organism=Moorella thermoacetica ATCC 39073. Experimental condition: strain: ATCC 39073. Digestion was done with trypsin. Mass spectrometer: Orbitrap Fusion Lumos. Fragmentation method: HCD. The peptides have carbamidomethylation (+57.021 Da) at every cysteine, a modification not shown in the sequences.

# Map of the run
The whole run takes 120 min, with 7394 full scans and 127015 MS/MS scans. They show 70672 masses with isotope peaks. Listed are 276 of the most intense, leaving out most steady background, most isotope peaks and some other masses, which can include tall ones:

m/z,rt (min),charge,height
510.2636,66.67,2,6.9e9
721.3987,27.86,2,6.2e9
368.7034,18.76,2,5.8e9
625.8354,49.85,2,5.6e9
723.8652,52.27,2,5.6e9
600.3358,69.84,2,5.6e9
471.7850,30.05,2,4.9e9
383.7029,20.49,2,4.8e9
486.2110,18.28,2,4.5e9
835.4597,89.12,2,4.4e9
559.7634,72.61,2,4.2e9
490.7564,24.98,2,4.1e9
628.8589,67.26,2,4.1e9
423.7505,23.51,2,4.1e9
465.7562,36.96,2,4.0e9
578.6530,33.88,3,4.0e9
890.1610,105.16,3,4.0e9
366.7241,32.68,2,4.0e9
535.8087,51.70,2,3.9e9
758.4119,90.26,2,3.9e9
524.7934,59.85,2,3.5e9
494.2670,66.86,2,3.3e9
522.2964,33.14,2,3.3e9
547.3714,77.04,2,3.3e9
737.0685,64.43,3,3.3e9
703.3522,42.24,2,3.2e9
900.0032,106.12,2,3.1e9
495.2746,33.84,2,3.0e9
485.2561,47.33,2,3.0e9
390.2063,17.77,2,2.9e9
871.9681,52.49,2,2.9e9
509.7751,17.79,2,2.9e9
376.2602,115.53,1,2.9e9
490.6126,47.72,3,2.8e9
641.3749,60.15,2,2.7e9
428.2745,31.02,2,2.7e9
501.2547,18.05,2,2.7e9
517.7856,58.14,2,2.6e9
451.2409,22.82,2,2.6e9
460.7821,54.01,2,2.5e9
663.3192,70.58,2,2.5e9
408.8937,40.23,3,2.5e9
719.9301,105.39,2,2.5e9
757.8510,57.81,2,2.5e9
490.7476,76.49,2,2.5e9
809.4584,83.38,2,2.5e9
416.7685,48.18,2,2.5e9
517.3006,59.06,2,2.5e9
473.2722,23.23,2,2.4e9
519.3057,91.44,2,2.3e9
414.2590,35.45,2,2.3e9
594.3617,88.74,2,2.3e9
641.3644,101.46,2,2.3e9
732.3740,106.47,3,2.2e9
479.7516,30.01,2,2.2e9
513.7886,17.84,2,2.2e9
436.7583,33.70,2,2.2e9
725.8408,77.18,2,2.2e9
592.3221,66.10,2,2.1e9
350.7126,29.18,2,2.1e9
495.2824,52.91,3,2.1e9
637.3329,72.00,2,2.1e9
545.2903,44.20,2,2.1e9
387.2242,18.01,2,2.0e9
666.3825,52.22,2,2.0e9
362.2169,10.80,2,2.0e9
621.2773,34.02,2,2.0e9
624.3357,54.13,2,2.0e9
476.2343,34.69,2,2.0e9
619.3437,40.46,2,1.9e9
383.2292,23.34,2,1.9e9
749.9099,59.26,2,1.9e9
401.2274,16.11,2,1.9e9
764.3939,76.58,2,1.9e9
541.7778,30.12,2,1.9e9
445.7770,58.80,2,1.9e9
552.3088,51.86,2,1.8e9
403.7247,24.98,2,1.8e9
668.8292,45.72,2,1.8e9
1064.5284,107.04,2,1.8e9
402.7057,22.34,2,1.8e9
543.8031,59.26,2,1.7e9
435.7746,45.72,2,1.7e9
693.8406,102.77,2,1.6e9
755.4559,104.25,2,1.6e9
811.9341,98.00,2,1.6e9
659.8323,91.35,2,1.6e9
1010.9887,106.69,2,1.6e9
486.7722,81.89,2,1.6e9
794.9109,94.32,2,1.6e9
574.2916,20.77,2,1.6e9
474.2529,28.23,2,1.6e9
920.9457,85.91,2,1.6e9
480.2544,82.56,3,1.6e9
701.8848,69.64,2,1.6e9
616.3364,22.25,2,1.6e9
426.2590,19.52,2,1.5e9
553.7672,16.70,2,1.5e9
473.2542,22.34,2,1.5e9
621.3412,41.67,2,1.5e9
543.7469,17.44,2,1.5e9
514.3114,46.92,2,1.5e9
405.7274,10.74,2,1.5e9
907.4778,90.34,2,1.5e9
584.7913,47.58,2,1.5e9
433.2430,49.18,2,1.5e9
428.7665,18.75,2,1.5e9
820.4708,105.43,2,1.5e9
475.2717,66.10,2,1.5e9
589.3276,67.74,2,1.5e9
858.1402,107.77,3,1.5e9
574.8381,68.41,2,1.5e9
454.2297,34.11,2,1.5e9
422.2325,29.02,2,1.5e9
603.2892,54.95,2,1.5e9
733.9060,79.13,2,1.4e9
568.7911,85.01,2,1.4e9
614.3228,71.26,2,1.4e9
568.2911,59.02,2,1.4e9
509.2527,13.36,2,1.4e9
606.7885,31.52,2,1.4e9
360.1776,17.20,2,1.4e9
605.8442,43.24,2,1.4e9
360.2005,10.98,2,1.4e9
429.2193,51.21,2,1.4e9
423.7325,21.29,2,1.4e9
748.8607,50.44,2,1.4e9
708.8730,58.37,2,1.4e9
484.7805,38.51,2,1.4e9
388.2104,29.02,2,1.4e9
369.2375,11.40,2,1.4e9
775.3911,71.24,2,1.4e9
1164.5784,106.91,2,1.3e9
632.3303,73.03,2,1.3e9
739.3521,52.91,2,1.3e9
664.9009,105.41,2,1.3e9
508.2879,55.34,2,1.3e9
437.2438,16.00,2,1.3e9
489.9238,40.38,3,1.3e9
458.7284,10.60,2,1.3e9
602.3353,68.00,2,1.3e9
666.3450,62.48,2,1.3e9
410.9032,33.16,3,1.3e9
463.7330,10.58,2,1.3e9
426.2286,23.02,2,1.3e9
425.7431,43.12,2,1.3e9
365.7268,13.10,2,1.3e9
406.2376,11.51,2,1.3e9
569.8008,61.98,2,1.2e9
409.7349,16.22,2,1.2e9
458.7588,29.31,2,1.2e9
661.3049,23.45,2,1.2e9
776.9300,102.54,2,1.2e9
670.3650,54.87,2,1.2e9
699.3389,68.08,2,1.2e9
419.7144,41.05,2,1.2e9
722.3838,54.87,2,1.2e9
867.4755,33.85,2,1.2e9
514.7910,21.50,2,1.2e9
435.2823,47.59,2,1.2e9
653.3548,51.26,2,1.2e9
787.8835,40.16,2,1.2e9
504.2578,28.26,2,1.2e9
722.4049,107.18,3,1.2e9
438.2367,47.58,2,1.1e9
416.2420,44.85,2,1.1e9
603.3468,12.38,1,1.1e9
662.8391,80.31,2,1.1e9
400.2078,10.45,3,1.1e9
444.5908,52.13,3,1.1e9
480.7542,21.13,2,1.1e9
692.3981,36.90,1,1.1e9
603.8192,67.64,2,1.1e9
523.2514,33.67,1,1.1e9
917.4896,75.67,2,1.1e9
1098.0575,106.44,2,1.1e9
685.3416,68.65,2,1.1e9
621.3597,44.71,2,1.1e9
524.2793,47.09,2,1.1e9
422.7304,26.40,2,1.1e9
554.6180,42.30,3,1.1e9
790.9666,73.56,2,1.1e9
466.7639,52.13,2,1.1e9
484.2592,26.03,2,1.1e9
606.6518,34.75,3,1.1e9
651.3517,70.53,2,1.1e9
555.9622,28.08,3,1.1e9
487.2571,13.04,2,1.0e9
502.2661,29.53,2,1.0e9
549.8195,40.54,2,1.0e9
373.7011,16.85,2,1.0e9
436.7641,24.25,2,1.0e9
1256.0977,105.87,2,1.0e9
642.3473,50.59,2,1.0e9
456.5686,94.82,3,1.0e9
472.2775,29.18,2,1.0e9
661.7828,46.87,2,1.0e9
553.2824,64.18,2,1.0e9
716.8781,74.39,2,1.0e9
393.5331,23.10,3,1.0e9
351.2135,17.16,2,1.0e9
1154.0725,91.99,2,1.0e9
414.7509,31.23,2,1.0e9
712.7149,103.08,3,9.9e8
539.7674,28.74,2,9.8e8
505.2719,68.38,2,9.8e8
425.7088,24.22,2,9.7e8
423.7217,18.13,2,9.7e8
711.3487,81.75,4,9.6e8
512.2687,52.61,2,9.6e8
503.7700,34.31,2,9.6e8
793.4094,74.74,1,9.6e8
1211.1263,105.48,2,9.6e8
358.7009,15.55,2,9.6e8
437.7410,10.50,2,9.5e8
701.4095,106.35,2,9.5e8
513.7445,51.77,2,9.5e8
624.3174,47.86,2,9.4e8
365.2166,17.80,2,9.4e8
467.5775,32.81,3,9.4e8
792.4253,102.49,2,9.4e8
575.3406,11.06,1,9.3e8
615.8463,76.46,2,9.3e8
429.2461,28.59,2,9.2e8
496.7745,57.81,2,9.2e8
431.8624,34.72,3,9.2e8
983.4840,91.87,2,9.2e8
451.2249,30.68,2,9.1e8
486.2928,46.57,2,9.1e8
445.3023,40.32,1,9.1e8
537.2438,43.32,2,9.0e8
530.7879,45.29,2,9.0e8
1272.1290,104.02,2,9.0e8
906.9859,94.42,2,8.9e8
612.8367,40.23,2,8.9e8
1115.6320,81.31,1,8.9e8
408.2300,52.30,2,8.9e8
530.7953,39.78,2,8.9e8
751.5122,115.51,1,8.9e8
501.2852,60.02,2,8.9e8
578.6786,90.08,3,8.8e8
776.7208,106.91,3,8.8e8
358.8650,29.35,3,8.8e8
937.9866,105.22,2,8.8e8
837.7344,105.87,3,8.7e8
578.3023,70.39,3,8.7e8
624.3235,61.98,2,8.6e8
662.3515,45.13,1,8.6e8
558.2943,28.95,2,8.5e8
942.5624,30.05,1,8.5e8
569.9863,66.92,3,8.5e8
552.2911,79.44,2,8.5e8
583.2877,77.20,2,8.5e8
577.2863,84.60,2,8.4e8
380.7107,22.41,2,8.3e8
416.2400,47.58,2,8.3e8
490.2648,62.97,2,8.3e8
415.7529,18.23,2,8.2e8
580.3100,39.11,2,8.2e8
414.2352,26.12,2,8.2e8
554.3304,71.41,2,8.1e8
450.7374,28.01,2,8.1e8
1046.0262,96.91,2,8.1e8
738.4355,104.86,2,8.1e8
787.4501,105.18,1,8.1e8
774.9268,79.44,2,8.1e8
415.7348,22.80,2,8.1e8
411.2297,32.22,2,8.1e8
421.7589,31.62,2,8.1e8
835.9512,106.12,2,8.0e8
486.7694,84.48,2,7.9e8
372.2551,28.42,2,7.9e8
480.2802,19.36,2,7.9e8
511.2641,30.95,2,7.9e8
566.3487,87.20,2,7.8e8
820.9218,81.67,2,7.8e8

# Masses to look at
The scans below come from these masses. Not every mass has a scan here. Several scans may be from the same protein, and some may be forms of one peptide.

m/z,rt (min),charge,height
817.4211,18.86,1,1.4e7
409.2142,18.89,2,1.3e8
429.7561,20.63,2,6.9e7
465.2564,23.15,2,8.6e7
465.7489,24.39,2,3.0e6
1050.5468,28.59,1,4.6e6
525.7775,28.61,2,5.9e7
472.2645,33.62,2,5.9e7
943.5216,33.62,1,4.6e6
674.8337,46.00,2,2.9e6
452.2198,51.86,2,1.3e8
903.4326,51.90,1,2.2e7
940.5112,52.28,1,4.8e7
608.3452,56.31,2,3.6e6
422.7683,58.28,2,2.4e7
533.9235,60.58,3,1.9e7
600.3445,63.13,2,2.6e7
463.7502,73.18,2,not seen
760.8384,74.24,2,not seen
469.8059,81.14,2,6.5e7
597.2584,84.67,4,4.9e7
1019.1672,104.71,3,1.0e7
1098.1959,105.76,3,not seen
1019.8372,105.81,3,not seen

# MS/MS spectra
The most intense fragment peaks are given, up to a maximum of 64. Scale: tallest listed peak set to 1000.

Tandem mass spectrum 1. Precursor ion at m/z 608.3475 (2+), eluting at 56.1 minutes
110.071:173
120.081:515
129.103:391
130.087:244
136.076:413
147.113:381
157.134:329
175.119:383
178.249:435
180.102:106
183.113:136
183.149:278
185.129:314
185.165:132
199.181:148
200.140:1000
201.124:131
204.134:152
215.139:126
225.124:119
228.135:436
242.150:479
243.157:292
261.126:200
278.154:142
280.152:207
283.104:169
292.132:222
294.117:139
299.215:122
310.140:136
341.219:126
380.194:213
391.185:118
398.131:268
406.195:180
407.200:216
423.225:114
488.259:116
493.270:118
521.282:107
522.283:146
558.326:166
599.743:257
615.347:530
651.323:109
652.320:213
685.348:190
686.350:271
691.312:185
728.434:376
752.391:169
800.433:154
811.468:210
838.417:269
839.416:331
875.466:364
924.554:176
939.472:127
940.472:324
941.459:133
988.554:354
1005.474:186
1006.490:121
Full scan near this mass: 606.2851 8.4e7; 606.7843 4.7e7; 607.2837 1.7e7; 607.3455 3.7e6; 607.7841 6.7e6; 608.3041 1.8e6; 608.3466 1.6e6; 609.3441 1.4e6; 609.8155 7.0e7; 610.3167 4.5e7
Explained peaks:
y(1) +K: 147.113
y(2) +G: 204.134
y(6): 558.326
y(7) +G: 615.347
y(8) +I: 728.434
y(9) +M[+15.9949]: 875.466
y(10) +I: 988.554
b(2) +NI: 228.135
b(3) +I: 341.219
b(4) +M[+15.9949]: 488.259
y(1)-H2O: 129.103
y(1)-NH3: 130.087
y(9)-CH4SO: 811.468
y(10)-CH4SO: 924.554
a(2): 200.140
Suggested sequence: NIIM[+15.9949]IGPTGVGK 0.90
Protein: ATP-dependent protease ATPase subunit HslU (hslU, Q2RJP5)

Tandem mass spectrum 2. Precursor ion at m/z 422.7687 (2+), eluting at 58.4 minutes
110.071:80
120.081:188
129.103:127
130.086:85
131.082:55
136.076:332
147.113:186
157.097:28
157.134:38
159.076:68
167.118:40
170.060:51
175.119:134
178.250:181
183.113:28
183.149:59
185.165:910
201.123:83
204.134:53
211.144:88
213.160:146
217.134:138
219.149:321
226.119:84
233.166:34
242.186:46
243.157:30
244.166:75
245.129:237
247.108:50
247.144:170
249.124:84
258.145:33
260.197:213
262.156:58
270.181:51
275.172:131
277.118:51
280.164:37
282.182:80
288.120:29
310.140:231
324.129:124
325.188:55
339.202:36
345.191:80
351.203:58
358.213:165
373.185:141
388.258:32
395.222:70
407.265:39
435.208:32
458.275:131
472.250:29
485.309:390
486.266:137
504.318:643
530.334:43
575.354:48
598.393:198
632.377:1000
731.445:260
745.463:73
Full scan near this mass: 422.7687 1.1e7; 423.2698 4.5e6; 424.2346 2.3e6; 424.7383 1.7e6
Explained peaks:
y(1) +K: 147.113
y(2) +L: 260.197
y(3) +F: 407.265
y(4) +P: 504.318
y(5) +A: 575.354
y(6) +G: 632.377
y(7) +V: 731.445
b(2) +LV: 213.160
b(3) +G: 270.181
y(1)-H2O: 129.103
y(1)-NH3: 130.086
a(2): 185.165
a(3): 242.186
int(VG): 157.097
int(PF-CO): 217.134
int(GAP): 226.119
int(PF): 245.129
int(VGAP): 325.188
int(PFL): 358.213
int(GAPF): 373.185
immonium F: 120.081
Suggested sequence: LVGAPFLK 0.99
Protein: ATP-dependent protease ATPase subunit HslU (hslU, Q2RJP5)

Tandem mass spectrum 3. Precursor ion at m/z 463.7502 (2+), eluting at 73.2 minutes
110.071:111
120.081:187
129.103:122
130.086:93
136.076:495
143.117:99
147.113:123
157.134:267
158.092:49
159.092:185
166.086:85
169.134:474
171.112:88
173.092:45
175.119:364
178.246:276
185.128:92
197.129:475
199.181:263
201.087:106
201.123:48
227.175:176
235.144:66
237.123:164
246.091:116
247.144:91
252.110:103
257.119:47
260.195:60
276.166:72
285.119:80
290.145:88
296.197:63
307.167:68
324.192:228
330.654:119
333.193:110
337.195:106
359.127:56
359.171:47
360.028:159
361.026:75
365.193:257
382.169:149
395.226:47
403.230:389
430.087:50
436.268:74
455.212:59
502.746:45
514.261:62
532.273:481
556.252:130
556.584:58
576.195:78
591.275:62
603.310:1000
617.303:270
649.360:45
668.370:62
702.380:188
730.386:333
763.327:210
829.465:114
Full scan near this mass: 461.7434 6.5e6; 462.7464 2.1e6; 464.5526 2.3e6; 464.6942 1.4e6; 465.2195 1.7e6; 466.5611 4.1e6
Explained peaks:
y(1) +R: 175.119
y(2) +D: 290.145
y(3) +L: 403.230
y(4) +E: 532.273
y(5) +A: 603.310
y(6) +V: 702.380
b(3) +[-17.0265]-QIV: 324.192
b(4) +A: 395.226
y(1)-NH3: 158.092
y(4)-H2O: 514.261
b(3)-NH3: 307.167
a(2): 197.129
a(3): 296.197
Suggested sequence: [-17.0265]-QIVAELDR 0.99
Protein: ATP-dependent protease ATPase subunit HslU (hslU, Q2RJP5)

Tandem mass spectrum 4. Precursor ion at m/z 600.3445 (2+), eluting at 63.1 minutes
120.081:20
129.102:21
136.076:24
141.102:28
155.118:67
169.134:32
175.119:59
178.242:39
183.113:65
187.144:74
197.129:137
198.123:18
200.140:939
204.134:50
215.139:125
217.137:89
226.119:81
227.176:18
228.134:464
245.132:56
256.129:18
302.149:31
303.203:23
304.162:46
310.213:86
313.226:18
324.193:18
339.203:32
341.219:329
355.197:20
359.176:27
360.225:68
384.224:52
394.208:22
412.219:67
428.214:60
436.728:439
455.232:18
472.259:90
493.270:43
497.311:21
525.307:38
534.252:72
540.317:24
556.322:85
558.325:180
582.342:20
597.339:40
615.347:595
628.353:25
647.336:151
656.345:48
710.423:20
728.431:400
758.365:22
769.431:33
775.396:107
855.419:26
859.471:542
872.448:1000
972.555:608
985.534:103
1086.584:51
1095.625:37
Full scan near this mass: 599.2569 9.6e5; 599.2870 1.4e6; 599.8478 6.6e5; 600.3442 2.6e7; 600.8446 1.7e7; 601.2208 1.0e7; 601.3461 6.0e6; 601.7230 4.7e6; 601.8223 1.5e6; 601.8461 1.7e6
Relative to scan 1, this peptide measures about 16.01 Da lighter. Shared peaks include scan 1's b(2), b(3), y(2), y(6), y(7) and y(8). Moved by the same mass: that scan's b(4) to 472.259, y(9) to 859.471, y(10) to 972.555.
Explained peaks:
y(2) +GK: 204.134
y(3) +V: 303.203
y(4) +G: 360.225
y(6) +PT: 558.325
y(7) +G: 615.347
y(8) +I: 728.431
y(9) +M: 859.471
y(10) +I: 972.555
b(2) +NI: 228.134
b(3) +I: 341.219
b(4) +M: 472.259
y(1)-H2O: 129.102
y(6)-H2O: 540.317
y(7)-H2O: 597.339
y(8)-H2O: 710.423
b(3)-NH3: 324.193
b(4)-NH3: 455.232
a(2): 200.140
a(3): 313.226
int(IM-CO): 217.137
int(II): 227.176
int(IM): 245.132
int(GPT): 256.129
int(PTGV): 355.197
int(PTGVG): 412.219
Suggested sequence: NIIMIGPTGVGK 0.99
Protein: ATP-dependent protease ATPase subunit HslU (hslU, Q2RJP5)

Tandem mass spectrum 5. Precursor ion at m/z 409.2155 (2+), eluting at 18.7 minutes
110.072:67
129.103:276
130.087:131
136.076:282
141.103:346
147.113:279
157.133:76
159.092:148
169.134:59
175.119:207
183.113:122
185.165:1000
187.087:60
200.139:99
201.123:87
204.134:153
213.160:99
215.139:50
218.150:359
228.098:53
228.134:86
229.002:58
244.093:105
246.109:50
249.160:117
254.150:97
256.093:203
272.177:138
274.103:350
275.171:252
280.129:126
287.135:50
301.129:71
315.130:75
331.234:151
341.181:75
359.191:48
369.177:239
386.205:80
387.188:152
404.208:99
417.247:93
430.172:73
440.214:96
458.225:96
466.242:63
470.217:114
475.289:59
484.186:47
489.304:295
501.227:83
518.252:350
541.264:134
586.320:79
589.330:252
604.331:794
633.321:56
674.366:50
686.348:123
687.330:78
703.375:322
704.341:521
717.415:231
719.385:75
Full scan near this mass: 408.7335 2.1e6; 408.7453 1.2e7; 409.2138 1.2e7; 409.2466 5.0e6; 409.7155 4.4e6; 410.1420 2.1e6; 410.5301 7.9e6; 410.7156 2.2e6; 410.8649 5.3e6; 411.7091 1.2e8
Explained peaks:
y(1) +K: 147.113
y(2) +G: 204.134
y(3) +A: 275.171
y(4) +E: 404.208
y(5) +N: 518.252
y(6) +W: 704.341
y(1)-H2O: 129.103
y(1)-NH3: 130.087
y(4)-H2O: 386.205
y(4)-NH3: 387.188
y(5)-NH3: 501.227
a(2): 272.177
int(NEA): 315.130
int(WNE): 430.172
immonium W: 159.092
Suggested sequence: IWNEAGK 0.99
Protein: Radical SAM (Moth_1786, Q2RHK2)

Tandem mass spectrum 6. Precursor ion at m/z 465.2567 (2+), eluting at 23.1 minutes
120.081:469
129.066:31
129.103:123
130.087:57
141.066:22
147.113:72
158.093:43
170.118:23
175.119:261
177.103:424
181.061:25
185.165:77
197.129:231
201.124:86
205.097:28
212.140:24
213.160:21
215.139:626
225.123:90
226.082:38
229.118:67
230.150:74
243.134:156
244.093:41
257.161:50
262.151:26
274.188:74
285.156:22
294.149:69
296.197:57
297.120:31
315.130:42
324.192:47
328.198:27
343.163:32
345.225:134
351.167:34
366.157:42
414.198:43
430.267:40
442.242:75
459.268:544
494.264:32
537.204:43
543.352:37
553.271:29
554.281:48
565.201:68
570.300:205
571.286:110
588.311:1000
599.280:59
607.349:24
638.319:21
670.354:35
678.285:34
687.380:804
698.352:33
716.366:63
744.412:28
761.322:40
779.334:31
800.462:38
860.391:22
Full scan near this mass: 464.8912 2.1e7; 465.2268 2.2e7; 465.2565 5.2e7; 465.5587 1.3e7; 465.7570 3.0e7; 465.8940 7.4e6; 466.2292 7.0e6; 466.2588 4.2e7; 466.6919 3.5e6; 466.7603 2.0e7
Explained peaks:
y(1) +R: 175.119
y(2) +V: 274.188
y(3) +A: 345.225
y(4) +N: 459.268
y(5) +E: 588.311
y(6) +V: 687.380
y(7) +L: 800.462
b(2) +EL: 243.134
y(1)-NH3: 158.093
y(2)-NH3: 257.161
y(3)-NH3: 328.198
y(4)-NH3: 442.242
y(5)-H2O: 570.300
y(5)-NH3: 571.286
y(6)-NH3: 670.354
b(2)-H2O: 225.123
b(3)-H2O: 324.192
b(6)-H2O: 638.319
a(2): 215.139
int(LV-CO): 185.165
int(VE-CO): 201.124
int(LV): 213.160
int(EN-H2O): 226.082
int(VE): 229.118
int(EN): 244.093
int(NAV): 285.156
int(ENA-H2O): 297.120
int(ENA): 315.130
int(VEN): 343.163
int(VENA): 414.198
Suggested sequence: ELVENAVR 0.99
Protein: ATP-dependent protease ATPase subunit HslU (hslU, Q2RJP5)

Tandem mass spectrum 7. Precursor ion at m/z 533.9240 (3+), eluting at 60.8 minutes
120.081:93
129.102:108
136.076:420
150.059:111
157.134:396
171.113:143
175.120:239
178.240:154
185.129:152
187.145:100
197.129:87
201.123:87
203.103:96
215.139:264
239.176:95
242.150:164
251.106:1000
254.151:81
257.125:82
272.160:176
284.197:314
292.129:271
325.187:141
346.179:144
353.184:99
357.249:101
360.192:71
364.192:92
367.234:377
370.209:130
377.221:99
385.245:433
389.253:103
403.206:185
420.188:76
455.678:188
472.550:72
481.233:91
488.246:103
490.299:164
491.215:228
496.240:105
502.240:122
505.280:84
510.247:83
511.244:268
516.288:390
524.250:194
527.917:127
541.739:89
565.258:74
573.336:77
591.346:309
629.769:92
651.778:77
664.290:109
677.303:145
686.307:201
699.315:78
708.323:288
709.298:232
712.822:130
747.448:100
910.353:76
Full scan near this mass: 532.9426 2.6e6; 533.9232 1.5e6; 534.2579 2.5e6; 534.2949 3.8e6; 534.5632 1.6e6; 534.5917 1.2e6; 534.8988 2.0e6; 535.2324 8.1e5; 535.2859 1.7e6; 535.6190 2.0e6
Explained peaks: none made
Suggested sequence: no peptide assigned

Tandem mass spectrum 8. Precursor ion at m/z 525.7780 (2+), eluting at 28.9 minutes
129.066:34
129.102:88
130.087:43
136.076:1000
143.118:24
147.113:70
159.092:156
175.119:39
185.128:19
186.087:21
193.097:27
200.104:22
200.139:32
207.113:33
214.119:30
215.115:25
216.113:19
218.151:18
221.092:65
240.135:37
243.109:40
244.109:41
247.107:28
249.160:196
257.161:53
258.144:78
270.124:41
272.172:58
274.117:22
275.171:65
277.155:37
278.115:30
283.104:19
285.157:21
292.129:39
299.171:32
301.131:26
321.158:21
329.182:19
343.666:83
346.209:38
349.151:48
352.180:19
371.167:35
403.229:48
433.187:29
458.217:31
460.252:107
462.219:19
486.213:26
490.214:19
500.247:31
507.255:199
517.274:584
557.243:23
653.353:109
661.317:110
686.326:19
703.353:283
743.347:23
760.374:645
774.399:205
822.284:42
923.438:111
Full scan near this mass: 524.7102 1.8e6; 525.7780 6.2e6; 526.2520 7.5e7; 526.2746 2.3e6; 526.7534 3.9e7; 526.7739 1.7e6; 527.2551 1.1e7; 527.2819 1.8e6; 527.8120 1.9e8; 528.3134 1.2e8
Explained peaks:
y(1) +K: 147.113
y(2) +A: 218.151
y(6): 661.317
y(7) +I: 774.399
b(2) +YI: 277.155
y(1)-H2O: 129.102
y(1)-NH3: 130.087
y(2)-H2O: 200.139
y(3)-H2O: 329.182
a(2): 249.160
int(GQ): 186.087
int(IGQ): 299.171
immonium Y: 136.076
Suggested sequence: YIIGQEEAK 0.95
Protein: ATP-dependent protease ATPase subunit HslU (hslU, Q2RJP5)

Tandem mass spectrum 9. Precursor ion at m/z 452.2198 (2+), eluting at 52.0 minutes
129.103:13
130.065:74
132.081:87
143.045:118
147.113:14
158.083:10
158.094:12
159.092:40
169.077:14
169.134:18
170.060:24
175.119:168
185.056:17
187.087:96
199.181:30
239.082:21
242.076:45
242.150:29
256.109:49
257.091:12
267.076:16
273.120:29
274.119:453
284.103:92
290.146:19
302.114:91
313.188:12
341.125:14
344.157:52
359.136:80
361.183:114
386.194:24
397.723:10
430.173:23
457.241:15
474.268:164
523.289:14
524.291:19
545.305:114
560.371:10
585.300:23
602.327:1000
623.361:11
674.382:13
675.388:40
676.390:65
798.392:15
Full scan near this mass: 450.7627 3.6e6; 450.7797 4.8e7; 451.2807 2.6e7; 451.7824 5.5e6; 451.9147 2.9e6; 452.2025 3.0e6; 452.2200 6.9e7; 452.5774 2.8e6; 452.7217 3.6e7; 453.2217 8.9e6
Explained peaks:
y(1) +R: 175.119
y(2) +D: 290.146
y(3) +A: 361.183
y(4) +I: 474.268
y(5) +A: 545.305
y(6) +G: 602.327
b(2) +DW: 302.114
b(3) +G: 359.136
b(4) +A: 430.173
y(1)-NH3: 158.094
y(2)-NH3: 273.120
y(3)-NH3: 344.157
y(4)-NH3: 457.241
y(6)-NH3: 585.300
y(7)-NH3++: 386.194
b(2)-H2O: 284.103
b(3)-H2O: 341.125
a(2): 274.119
int(GAI): 242.150
int(GAIA): 313.188
immonium W: 159.092
Suggested sequence: DWGAIADR 0.99
Protein: Radical SAM (Moth_1786, Q2RHK2)

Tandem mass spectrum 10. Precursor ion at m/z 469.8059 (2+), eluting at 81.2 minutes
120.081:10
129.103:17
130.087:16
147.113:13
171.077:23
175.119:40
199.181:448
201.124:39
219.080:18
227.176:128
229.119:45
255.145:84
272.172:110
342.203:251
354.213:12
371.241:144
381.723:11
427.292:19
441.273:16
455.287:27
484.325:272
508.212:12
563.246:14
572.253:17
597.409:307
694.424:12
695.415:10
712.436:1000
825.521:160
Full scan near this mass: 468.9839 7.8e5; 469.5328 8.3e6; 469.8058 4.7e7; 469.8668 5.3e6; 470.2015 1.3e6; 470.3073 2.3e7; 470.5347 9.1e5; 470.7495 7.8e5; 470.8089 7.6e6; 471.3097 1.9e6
Explained peaks:
y(1) +R: 175.119
y(2) +P: 272.172
y(3) +V: 371.241
y(4) +L: 484.325
y(5) +L: 597.409
y(6) +D: 712.436
y(7) +L: 825.521
b(2) +LL: 227.176
b(3) +D: 342.203
b(4) +L: 455.287
y(2)-NH3: 255.145
y(3)-NH3: 354.213
y(6)-H2O: 694.424
y(6)-NH3: 695.415
a(2): 199.181
a(4): 427.292
int(LD-CO): 201.124
int(LD): 229.119
int(DLLV): 441.273
Suggested sequence: LLDLLVPR 0.99
Protein: ATP-dependent protease ATPase subunit HslU (hslU, Q2RJP5)

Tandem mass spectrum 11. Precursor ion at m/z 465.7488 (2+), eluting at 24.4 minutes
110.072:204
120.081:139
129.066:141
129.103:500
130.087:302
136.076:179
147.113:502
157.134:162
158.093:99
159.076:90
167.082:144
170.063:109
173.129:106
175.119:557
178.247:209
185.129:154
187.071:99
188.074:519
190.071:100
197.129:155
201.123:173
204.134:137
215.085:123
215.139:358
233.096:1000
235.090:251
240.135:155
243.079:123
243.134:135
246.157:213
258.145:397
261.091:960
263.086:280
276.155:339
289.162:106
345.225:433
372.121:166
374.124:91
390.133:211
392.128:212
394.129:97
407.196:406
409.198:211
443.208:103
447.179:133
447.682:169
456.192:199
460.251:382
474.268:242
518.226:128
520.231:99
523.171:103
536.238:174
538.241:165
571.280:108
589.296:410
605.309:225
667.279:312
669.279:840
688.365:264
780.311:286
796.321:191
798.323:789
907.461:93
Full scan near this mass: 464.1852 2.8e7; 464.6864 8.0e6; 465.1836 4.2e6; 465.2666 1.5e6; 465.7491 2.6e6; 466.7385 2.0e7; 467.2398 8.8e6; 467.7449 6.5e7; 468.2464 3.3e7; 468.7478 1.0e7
Compared with scan 6, this peptide measures about 0.98 Da heavier. Shared peaks include that scan's b(2), y(1) and y(3). Shifted by that mass: scan 6's y(4) to 460.251, y(5) to 589.296, y(6) to 688.365.
Explained peaks:
y(1) +R: 175.119
y(3) +AV: 345.225
y(4) +N[+0.9840]: 460.251
y(5) +E: 589.296
y(6) +V: 688.365
b(2) +EL: 243.134
y(1)-NH3: 158.093
y(5)-H2O: 571.280
a(2): 215.139
Suggested sequence: ELVEN[+0.9840]AVR 0.99
Protein: ATP-dependent protease ATPase subunit HslU (hslU, Q2RJP5)

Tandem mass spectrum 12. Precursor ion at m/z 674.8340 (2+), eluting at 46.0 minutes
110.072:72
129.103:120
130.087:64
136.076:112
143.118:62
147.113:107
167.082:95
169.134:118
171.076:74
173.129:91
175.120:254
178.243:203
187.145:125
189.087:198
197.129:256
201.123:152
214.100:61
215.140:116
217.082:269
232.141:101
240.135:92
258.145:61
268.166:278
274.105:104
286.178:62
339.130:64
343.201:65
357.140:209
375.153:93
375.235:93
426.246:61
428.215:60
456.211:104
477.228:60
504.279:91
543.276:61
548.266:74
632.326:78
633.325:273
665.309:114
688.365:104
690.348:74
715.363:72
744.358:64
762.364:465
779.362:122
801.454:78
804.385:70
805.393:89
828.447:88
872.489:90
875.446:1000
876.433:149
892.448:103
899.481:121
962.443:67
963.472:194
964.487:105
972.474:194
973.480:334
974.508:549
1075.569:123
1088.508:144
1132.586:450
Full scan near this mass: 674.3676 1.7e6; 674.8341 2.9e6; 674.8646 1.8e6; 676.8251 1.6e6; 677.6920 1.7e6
Explained peaks:
y(1) +R: 175.120
y(3) +SL: 375.235
y(4) +E: 504.279
y(5) +E: 633.325
y(6) +E: 762.364
y(7) +L: 875.446
y(8) +V: 974.508
y(9) +T: 1075.569
y(10) +G: 1132.586
b(2) +SE: 217.082
b(3) +G: 274.105
b(4) +T: 375.153
y(6)-H2O: 744.358
b(4)-H2O: 357.140
b(5)-H2O: 456.211
a(2): 189.087
int(TV-CO): 173.129
int(TV): 201.123
int(GTV-H2O): 240.135
int(GTV): 258.145
Suggested sequence: SEGTVLEEESLR 0.99
Protein: ATP-dependent protease ATPase subunit HslU (hslU, Q2RJP5)

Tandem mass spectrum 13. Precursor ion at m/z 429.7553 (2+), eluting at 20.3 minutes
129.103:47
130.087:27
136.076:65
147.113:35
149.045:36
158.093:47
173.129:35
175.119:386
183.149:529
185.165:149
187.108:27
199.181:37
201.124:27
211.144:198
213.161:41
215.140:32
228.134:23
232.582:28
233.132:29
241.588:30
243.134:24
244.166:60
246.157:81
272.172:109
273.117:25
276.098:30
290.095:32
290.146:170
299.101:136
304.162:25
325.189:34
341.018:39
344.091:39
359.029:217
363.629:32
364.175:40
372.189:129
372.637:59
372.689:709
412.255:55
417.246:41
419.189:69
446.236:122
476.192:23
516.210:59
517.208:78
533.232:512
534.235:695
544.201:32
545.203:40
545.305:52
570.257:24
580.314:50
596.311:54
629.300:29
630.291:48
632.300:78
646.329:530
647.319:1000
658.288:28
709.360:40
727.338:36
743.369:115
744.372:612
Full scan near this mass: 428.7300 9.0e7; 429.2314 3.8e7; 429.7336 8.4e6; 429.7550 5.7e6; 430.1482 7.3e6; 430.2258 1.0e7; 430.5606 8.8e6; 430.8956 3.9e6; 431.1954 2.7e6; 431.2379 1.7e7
Explained peaks:
y(1) +R: 175.119
y(2) +A: 246.157
y(4) +AE: 446.236
y(5) +V: 545.305
b(2) +LV: 213.161
y(1)-NH3: 158.093
a(2): 185.165
Suggested sequence: LVTVAEAR 0.65
Protein: ATP-dependent protease ATPase subunit HslU (hslU, Q2RJP5), if the peptide is right

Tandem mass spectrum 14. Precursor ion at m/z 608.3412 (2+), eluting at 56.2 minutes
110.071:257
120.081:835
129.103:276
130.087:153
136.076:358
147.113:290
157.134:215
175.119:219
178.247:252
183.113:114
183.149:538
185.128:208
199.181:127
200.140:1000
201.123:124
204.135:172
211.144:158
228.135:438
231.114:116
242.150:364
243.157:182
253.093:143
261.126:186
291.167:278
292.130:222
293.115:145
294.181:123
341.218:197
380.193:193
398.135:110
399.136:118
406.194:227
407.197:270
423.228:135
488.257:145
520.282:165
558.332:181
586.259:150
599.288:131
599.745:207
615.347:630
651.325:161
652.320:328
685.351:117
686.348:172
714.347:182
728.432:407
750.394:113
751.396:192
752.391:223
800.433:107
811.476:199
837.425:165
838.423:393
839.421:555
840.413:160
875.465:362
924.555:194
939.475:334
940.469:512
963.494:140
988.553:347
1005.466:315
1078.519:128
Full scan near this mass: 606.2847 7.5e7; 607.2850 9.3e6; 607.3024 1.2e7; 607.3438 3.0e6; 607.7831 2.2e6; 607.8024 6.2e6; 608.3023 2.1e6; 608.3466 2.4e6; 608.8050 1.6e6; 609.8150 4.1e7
The same precursor as scan 1 and at about the same time. Shared peaks include that scan's b(3), b(4), y(1), y(2), y(7), y(8), y(9) and y(10).
Explained peaks:
y(1) +K: 147.113
y(2) +G: 204.135
y(7): 615.347
y(8) +I: 728.432
y(9) +M[+15.9949]: 875.465
y(10) +I: 988.553
b(2) +NI: 228.135
b(3) +I: 341.218
b(4) +M[+15.9949]: 488.257
y(1)-H2O: 129.103
y(1)-NH3: 130.087
y(10)-CH4SO: 924.555
a(2): 200.140
Suggested sequence: NIIM[+15.9949]IGPTGVGK 0.99
Protein: ATP-dependent protease ATPase subunit HslU (hslU, Q2RJP5)

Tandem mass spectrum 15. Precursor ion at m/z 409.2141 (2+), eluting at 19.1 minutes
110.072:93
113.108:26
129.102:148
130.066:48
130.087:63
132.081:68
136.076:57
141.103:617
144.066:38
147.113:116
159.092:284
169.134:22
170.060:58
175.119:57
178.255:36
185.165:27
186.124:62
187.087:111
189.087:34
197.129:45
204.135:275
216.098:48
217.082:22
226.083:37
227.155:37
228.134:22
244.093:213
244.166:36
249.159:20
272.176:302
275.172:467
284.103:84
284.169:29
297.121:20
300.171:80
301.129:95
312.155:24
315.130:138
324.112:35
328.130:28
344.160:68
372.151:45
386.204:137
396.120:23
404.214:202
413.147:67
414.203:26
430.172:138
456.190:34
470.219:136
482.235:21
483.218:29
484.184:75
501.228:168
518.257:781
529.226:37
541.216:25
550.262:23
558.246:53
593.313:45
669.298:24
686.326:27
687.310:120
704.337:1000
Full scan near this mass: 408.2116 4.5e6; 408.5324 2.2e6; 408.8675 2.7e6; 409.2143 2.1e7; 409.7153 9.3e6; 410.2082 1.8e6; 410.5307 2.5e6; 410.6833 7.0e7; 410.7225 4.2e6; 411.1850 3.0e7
Same precursor as scan 5 and at about the same time. Recurring here: scan 5's y(1), y(2), y(3), y(4), y(5) and y(6).
Explained peaks:
y(1) +K: 147.113
y(2) +G: 204.135
y(3) +A: 275.172
y(4) +E: 404.214
y(5) +N: 518.257
y(6) +W: 704.337
b(2) +IW: 300.171
y(1)-H2O: 129.102
y(1)-NH3: 130.087
y(2)-H2O: 186.124
y(4)-H2O: 386.204
y(5)-NH3: 501.228
y(6)-H2O: 686.326
y(6)-NH3: 687.310
y(6)-NH3++: 344.160
a(2): 272.176
int(NE-CO): 216.098
int(NE-H2O): 226.083
int(NE): 244.093
int(NEA-H2O): 297.121
int(WN): 301.129
int(NEA): 315.130
int(NEAG): 372.151
int(WNE): 430.172
immonium W: 159.092
Suggested sequence: IWNEAGK 0.99
Protein: Radical SAM (Moth_1786, Q2RHK2)

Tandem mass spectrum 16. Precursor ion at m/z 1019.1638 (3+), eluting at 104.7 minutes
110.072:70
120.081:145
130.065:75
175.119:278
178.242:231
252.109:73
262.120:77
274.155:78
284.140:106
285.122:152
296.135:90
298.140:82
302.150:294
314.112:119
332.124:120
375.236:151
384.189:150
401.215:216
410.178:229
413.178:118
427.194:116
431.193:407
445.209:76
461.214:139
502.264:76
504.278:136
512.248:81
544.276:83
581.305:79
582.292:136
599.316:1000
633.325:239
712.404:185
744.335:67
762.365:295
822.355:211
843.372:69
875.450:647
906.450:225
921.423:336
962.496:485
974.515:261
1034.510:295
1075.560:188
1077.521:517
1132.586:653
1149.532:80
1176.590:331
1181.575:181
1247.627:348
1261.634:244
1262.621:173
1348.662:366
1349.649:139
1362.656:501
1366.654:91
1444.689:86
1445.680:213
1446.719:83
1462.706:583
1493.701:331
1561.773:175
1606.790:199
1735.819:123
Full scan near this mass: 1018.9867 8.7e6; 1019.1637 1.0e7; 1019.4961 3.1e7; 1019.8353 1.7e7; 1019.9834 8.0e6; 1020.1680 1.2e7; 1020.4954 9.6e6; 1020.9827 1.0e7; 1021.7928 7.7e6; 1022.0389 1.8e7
Relative to scan 12, the neutral mass is about 1706.82 Da heavier. The peaks in common include scan 12's y(3), y(4), y(5), y(6), y(7), y(8), y(9) and y(10).
Explained peaks:
y(1) +R: 175.119
y(3) +SL: 375.236
y(4) +E: 504.278
y(5) +E: 633.325
y(6) +E: 762.365
y(7) +L: 875.450
y(8) +V: 974.515
y(9) +T: 1075.560
y(10) +G: 1132.586
y(11) +E: 1261.634
y(12) +S: 1348.662
y(13) +N: 1462.706
y(14) +V: 1561.773
b(3) +GTH: 296.135
b(4) +N: 410.178
b(7) +PWE: 822.355
b(8) +V: 921.423
b(8)++: 461.214
b(9) +L: 1034.510
b(10) +F: 1181.575
b(13) +GGA: 1366.654
y(13)-H2O: 1444.689
y(13)-NH3: 1445.680
b(10)-H2O++: 582.292
int(HN): 252.109
int(FGG): 262.120
int(PW): 284.140
int(PWEV): 512.248
immonium H: 110.072
immonium F: 120.081
Suggested sequence: GTHNPWEVLFGGAQVNSEGTVLEEESLR 0.99
Protein: ATP-dependent protease ATPase subunit HslU (hslU, Q2RJP5)
Likely also present: VWELM[+15.9949]DAVDSYIPTPER, charge 2, m/z 1018.99; its peaks: y(3) 401.215, y(4) 502.264, y(5) 599.316, y(6) 712.404, y(8) 962.496, y(9) 1077.521, y(10) 1176.590, y(11) 1247.627, y(12) 1362.656

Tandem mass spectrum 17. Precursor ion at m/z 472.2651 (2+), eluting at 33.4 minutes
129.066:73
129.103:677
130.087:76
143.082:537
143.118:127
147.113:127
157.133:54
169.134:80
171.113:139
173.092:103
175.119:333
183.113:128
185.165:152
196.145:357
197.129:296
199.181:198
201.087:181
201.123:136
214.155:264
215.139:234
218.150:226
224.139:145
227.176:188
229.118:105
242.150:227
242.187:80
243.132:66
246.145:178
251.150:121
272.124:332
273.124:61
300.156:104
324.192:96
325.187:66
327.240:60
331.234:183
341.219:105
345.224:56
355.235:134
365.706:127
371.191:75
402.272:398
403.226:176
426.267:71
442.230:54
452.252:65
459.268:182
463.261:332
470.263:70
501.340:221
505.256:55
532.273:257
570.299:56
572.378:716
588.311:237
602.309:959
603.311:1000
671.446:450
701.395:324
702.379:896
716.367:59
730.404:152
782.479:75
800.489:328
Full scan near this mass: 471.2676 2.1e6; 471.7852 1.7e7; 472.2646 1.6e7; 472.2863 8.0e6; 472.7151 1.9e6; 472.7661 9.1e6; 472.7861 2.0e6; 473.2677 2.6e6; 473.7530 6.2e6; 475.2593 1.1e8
Compared with scan 3, this peptide measures about 17.03 Da heavier. Recurring here: scan 3's y(1), y(3), y(4), y(5) and y(6). Moved by the same mass: that scan's b(3) to 341.219.
Explained peaks:
y(1) +R: 175.119
y(3) +LD: 403.226
y(4) +E: 532.273
y(5) +A: 603.311
y(6) +V: 702.379
b(2) +QI: 242.150
b(3) +V: 341.219
b(2)-H2O: 224.139
b(3)-NH3: 324.192
a(2): 214.155
precursor-H2O++: 463.261
int(VAE): 300.156
Suggested sequence: QIVAELDR 0.99
Protein: ATP-dependent protease ATPase subunit HslU (hslU, Q2RJP5)
Likely also present: AAEVAVALAK, charge 2, m/z 471.78; its peaks: b(2) 143.082, y(1) 147.113, y(2) 218.150, b(3) 272.124, y(3) 331.234, b(4) 371.191, y(4) 402.272, b(5) 442.230, y(5) 501.340, y(6) 572.378, y(7) 671.446, y(8) 800.489

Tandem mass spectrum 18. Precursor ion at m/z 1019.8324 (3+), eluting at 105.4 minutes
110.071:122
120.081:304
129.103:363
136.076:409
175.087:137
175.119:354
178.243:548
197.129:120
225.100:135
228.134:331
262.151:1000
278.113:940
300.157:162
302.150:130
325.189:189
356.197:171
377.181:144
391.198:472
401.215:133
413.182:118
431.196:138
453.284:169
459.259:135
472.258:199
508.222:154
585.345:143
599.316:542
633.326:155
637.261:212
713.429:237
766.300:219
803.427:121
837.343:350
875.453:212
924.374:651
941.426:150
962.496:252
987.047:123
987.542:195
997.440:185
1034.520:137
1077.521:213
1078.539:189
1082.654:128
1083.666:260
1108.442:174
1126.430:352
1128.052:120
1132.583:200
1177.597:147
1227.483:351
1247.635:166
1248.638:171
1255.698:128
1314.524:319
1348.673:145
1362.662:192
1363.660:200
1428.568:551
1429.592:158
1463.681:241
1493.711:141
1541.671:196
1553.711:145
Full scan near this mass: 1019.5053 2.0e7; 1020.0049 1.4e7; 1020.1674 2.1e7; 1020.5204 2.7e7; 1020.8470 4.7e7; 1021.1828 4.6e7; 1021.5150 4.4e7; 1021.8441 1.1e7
Explained peaks:
y(1) +R: 175.119
y(2) +S: 262.151
y(3) +D: 377.181
y(9): 1126.430
y(10) +T: 1227.483
y(11) +S: 1314.524
y(12) +N: 1428.568
y(13) +L: 1541.671
b(2) +YN: 278.113
b(3) +L: 391.198
b(5) +LE: 633.326
b(7) +GI: 803.427
b(12): 1255.698
y(9)-H2O: 1108.442
int(GGI): 228.134
int(LEG): 300.157
int(PGGI): 325.189
int(PGGIF): 472.258
immonium F: 120.081
immonium Y: 136.076
Suggested sequence: YNLLEGIKPGGIFLLNSTWSAEEM[+15.9949]DSR picked at isotope +1 0.90
Protein: Pyruvate:ferredoxin oxidoreductase (Moth_0064, Q2RMD6)

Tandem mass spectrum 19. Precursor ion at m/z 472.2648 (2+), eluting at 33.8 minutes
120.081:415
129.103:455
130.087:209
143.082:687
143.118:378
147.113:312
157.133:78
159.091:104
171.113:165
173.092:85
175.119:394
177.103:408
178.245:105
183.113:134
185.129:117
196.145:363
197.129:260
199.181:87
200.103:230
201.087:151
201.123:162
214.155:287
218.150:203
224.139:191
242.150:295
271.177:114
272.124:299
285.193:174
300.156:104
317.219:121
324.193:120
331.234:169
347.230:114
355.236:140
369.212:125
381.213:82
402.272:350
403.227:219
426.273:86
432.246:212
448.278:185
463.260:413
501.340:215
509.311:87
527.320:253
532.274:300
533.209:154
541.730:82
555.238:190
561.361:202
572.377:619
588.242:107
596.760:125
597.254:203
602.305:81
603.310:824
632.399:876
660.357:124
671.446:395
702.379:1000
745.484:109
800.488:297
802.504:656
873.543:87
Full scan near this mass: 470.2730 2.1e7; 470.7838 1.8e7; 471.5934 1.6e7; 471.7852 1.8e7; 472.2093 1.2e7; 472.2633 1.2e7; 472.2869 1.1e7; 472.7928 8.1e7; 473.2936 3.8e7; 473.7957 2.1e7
Same precursor as scan 17 and at about the same time. Shared peaks include that scan's b(2), y(1), y(3), y(4), y(5) and y(6).
Explained peaks:
y(1) +R: 175.119
y(3) +LD: 403.227
y(4) +E: 532.274
y(5) +A: 603.310
y(6) +V: 702.379
b(2) +QI: 242.150
b(2)-H2O: 224.139
b(3)-NH3: 324.193
a(2): 214.155
precursor-H2O++: 463.260
int(VAE): 300.156
Suggested sequence: QIVAELDR 0.99
Protein: ATP-dependent protease ATPase subunit HslU (hslU, Q2RJP5)
Likely also present: AAEVAVALAK, charge 2, m/z 471.79; its peaks: b(2) 143.082, y(1) 147.113, y(2) 218.150, b(3) 272.124, y(3) 331.234, y(4) 402.272, y(5) 501.340, y(6) 572.377, y(7) 671.446, y(8) 800.488

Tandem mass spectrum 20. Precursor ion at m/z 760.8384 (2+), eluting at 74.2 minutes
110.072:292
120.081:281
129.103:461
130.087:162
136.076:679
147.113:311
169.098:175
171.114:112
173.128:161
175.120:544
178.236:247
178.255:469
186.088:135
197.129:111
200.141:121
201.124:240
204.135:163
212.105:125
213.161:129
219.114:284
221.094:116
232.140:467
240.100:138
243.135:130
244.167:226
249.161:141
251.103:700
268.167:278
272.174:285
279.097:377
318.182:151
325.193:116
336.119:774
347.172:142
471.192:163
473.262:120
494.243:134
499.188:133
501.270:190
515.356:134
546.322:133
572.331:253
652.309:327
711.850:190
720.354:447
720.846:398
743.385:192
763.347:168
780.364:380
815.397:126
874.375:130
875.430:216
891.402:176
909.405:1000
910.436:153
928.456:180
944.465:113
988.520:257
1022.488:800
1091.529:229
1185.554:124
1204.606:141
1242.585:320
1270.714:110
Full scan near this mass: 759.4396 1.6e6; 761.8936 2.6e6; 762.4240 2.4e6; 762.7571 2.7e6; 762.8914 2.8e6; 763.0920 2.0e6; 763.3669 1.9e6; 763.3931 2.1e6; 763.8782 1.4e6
Explained peaks:
y(1) +R: 175.120
y(2) +G: 232.140
y(3) +D: 347.172
y(4) +F: 494.243
y(6) +SA: 652.309
y(7) +Q: 780.364
y(8) +E: 909.405
y(9) +I: 1022.488
y(10) +Y: 1185.554
y(11) +G: 1242.585
b(2) +DY: 279.097
b(3) +G: 336.119
b(4) +Y: 499.188
y(7)-NH3: 763.347
y(8)-H2O: 891.402
a(2): 251.103
a(4): 471.192
int(AF): 219.114
int(YG): 221.094
int(IE): 243.135
immonium F: 120.081
immonium Y: 136.076
Suggested sequence: DYGYIEQSAFDGR 0.99
Protein: Glycerol operon regulatory protein (Moth_1780, Q2RHK8)

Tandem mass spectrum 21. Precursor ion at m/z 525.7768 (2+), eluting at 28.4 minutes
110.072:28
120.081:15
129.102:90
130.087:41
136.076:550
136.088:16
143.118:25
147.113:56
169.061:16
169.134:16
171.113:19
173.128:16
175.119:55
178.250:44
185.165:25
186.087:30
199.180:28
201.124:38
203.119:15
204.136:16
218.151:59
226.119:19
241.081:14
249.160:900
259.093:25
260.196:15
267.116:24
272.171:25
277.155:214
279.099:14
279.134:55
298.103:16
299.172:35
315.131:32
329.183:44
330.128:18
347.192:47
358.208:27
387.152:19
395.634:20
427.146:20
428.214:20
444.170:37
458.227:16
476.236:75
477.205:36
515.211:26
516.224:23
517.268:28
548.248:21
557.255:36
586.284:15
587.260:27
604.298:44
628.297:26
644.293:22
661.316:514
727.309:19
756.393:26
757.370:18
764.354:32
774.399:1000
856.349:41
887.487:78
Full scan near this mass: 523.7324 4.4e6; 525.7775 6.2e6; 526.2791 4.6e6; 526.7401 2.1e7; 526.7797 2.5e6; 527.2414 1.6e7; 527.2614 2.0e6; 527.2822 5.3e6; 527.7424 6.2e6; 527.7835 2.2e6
The same precursor as scan 8 and at about the same time. The peaks in common include that scan's b(2), y(1), y(2), y(6) and y(7).
Explained peaks:
y(1) +K: 147.113
y(2) +A: 218.151
y(3) +E: 347.192
y(4) +E: 476.236
y(5) +Q: 604.298
y(6) +G: 661.316
y(7) +I: 774.399
y(8) +I: 887.487
b(2) +YI: 277.155
y(1)-H2O: 129.102
y(1)-NH3: 130.087
y(2)-NH3: 201.124
y(3)-H2O: 329.183
y(4)-H2O: 458.227
y(5)-H2O: 586.284
y(6)-NH3: 644.293
y(7)-H2O: 756.393
y(7)-NH3: 757.370
a(2): 249.160
precursor-NH3++: 517.268
int(IG-CO): 143.118
int(IG): 171.113
int(GQ): 186.087
int(EE-H2O): 241.081
int(EE): 259.093
int(IGQ): 299.172
int(GQE): 315.131
int(EEA): 330.128
int(QEE): 387.152
int(IGQE): 428.214
int(GQEE): 444.170
immonium Y: 136.076
Suggested sequence: YIIGQEEAK 0.99
Protein: ATP-dependent protease ATPase subunit HslU (hslU, Q2RJP5)

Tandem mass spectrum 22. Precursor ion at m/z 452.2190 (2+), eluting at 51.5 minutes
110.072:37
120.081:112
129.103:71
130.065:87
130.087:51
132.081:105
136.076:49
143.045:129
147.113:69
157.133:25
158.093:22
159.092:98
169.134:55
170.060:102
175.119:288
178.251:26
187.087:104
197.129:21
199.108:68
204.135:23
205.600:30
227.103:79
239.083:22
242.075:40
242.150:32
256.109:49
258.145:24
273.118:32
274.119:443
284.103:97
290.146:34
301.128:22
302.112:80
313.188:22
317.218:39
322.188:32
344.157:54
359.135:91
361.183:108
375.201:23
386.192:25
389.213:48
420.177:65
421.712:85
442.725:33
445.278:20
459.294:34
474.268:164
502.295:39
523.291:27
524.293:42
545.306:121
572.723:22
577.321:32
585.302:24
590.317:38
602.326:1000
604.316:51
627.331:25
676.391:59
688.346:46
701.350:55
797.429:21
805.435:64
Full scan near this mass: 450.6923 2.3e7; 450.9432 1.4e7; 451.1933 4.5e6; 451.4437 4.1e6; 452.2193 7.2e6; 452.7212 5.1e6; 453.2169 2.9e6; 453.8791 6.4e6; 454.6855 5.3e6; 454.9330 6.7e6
Same precursor as scan 9 and at about the same time. Recurring here: that scan's b(2), b(3), y(1), y(2), y(3), y(4), y(5) and y(6).
Explained peaks:
y(1) +R: 175.119
y(2) +D: 290.146
y(3) +A: 361.183
y(4) +I: 474.268
y(5) +A: 545.306
y(6) +G: 602.326
b(2) +DW: 302.112
b(3) +G: 359.135
y(1)-NH3: 158.093
y(2)-NH3: 273.118
y(3)-NH3: 344.157
y(6)-NH3: 585.302
y(7)-NH3++: 386.192
b(2)-H2O: 284.103
a(2): 274.119
int(GAI): 242.150
int(GAIA): 313.188
immonium W: 159.092
Suggested sequence: DWGAIADR 0.99
Protein: Radical SAM (Moth_1786, Q2RHK2)

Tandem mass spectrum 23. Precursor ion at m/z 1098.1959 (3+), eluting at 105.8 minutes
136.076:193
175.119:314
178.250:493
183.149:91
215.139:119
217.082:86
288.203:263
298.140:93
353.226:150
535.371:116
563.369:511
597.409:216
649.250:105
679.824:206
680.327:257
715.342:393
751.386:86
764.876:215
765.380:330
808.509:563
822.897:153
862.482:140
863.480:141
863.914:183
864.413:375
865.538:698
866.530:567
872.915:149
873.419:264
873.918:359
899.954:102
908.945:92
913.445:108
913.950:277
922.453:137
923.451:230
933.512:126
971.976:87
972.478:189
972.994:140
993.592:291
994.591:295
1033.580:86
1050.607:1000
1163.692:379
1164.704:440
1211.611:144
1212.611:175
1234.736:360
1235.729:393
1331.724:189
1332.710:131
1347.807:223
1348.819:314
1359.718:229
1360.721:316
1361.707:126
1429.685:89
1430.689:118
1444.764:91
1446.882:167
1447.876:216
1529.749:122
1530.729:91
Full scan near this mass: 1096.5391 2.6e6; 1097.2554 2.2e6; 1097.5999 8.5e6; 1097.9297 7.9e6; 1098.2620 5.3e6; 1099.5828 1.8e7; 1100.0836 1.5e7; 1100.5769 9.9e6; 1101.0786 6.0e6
Explained peaks: none made
Suggested sequence: no peptide assigned
A peptide near this m/z would explain some peaks: RPVPIPGSEYDM[+15.9949]AVDTVVIAIGQGPNPLVLR, charge 3, m/z 1097.26; its peaks: y(1) 175.119, y(2) 288.203, b(5) 563.369, y(5) 597.409, y(7) 808.509, b(9) 933.512, y(10) 1050.607, y(11) 1163.692, b(11) 1211.611, y(13) 1347.807, b(13) 1429.685, y(14) 1446.882

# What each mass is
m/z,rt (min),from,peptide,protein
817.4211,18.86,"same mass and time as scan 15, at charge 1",IWNEAGK,Radical SAM (Q2RHK2)
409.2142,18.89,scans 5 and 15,IWNEAGK,Radical SAM (Q2RHK2)
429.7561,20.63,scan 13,LVTVAEAR (uncertain),"hslU, if the peptide is right"
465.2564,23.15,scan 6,ELVENAVR,hslU
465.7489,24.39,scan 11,ELVEN[+0.9840]AVR,hslU
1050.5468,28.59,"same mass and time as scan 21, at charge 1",YIIGQEEAK,hslU
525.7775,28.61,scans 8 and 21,YIIGQEEAK,hslU
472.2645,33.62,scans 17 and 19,QIVAELDR,hslU
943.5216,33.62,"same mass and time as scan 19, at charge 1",QIVAELDR,hslU
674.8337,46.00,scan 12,SEGTVLEEESLR,hslU
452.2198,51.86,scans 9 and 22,DWGAIADR,Radical SAM (Q2RHK2)
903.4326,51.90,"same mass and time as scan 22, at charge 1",DWGAIADR,Radical SAM (Q2RHK2)
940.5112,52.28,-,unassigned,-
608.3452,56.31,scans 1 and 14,NIIM[+15.9949]IGPTGVGK,hslU
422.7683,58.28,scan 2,LVGAPFLK,hslU
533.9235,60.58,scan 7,unassigned,-
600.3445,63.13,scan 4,NIIMIGPTGVGK,hslU
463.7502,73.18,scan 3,[-17.0265]-QIVAELDR,hslU
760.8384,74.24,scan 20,DYGYIEQSAFDGR,Glycerol operon regulatory protein (Q2RHK8)
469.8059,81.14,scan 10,LLDLLVPR,hslU
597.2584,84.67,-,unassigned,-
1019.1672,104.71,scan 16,GTHNPWEVLFGGAQVNSEGTVLEEESLR,hslU
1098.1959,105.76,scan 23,unassigned,-
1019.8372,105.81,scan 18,YNLLEGIKPGGIFLLNSTWSAEEM[+15.9949]DSR picked at isotope +1,Moth_0064

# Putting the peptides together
- Scans 1, 2, 3, 4, 6, 8, 10, 11, 12, 14, 16, 17, 19 and 21: 8 peptides of ATP-dependent protease ATPase subunit HslU (hslU, Q2RJP5). These scans cover residues 7-23, 51-62, 72-79, 101-108, 130-137 and 143-170 of its 461 residues. Scan 13 may belong here too.
- Scans 5, 9, 15 and 22: 2 peptides of Radical SAM (Moth_1786, Q2RHK2). These scans cover residues 433-447 of its 461 residues.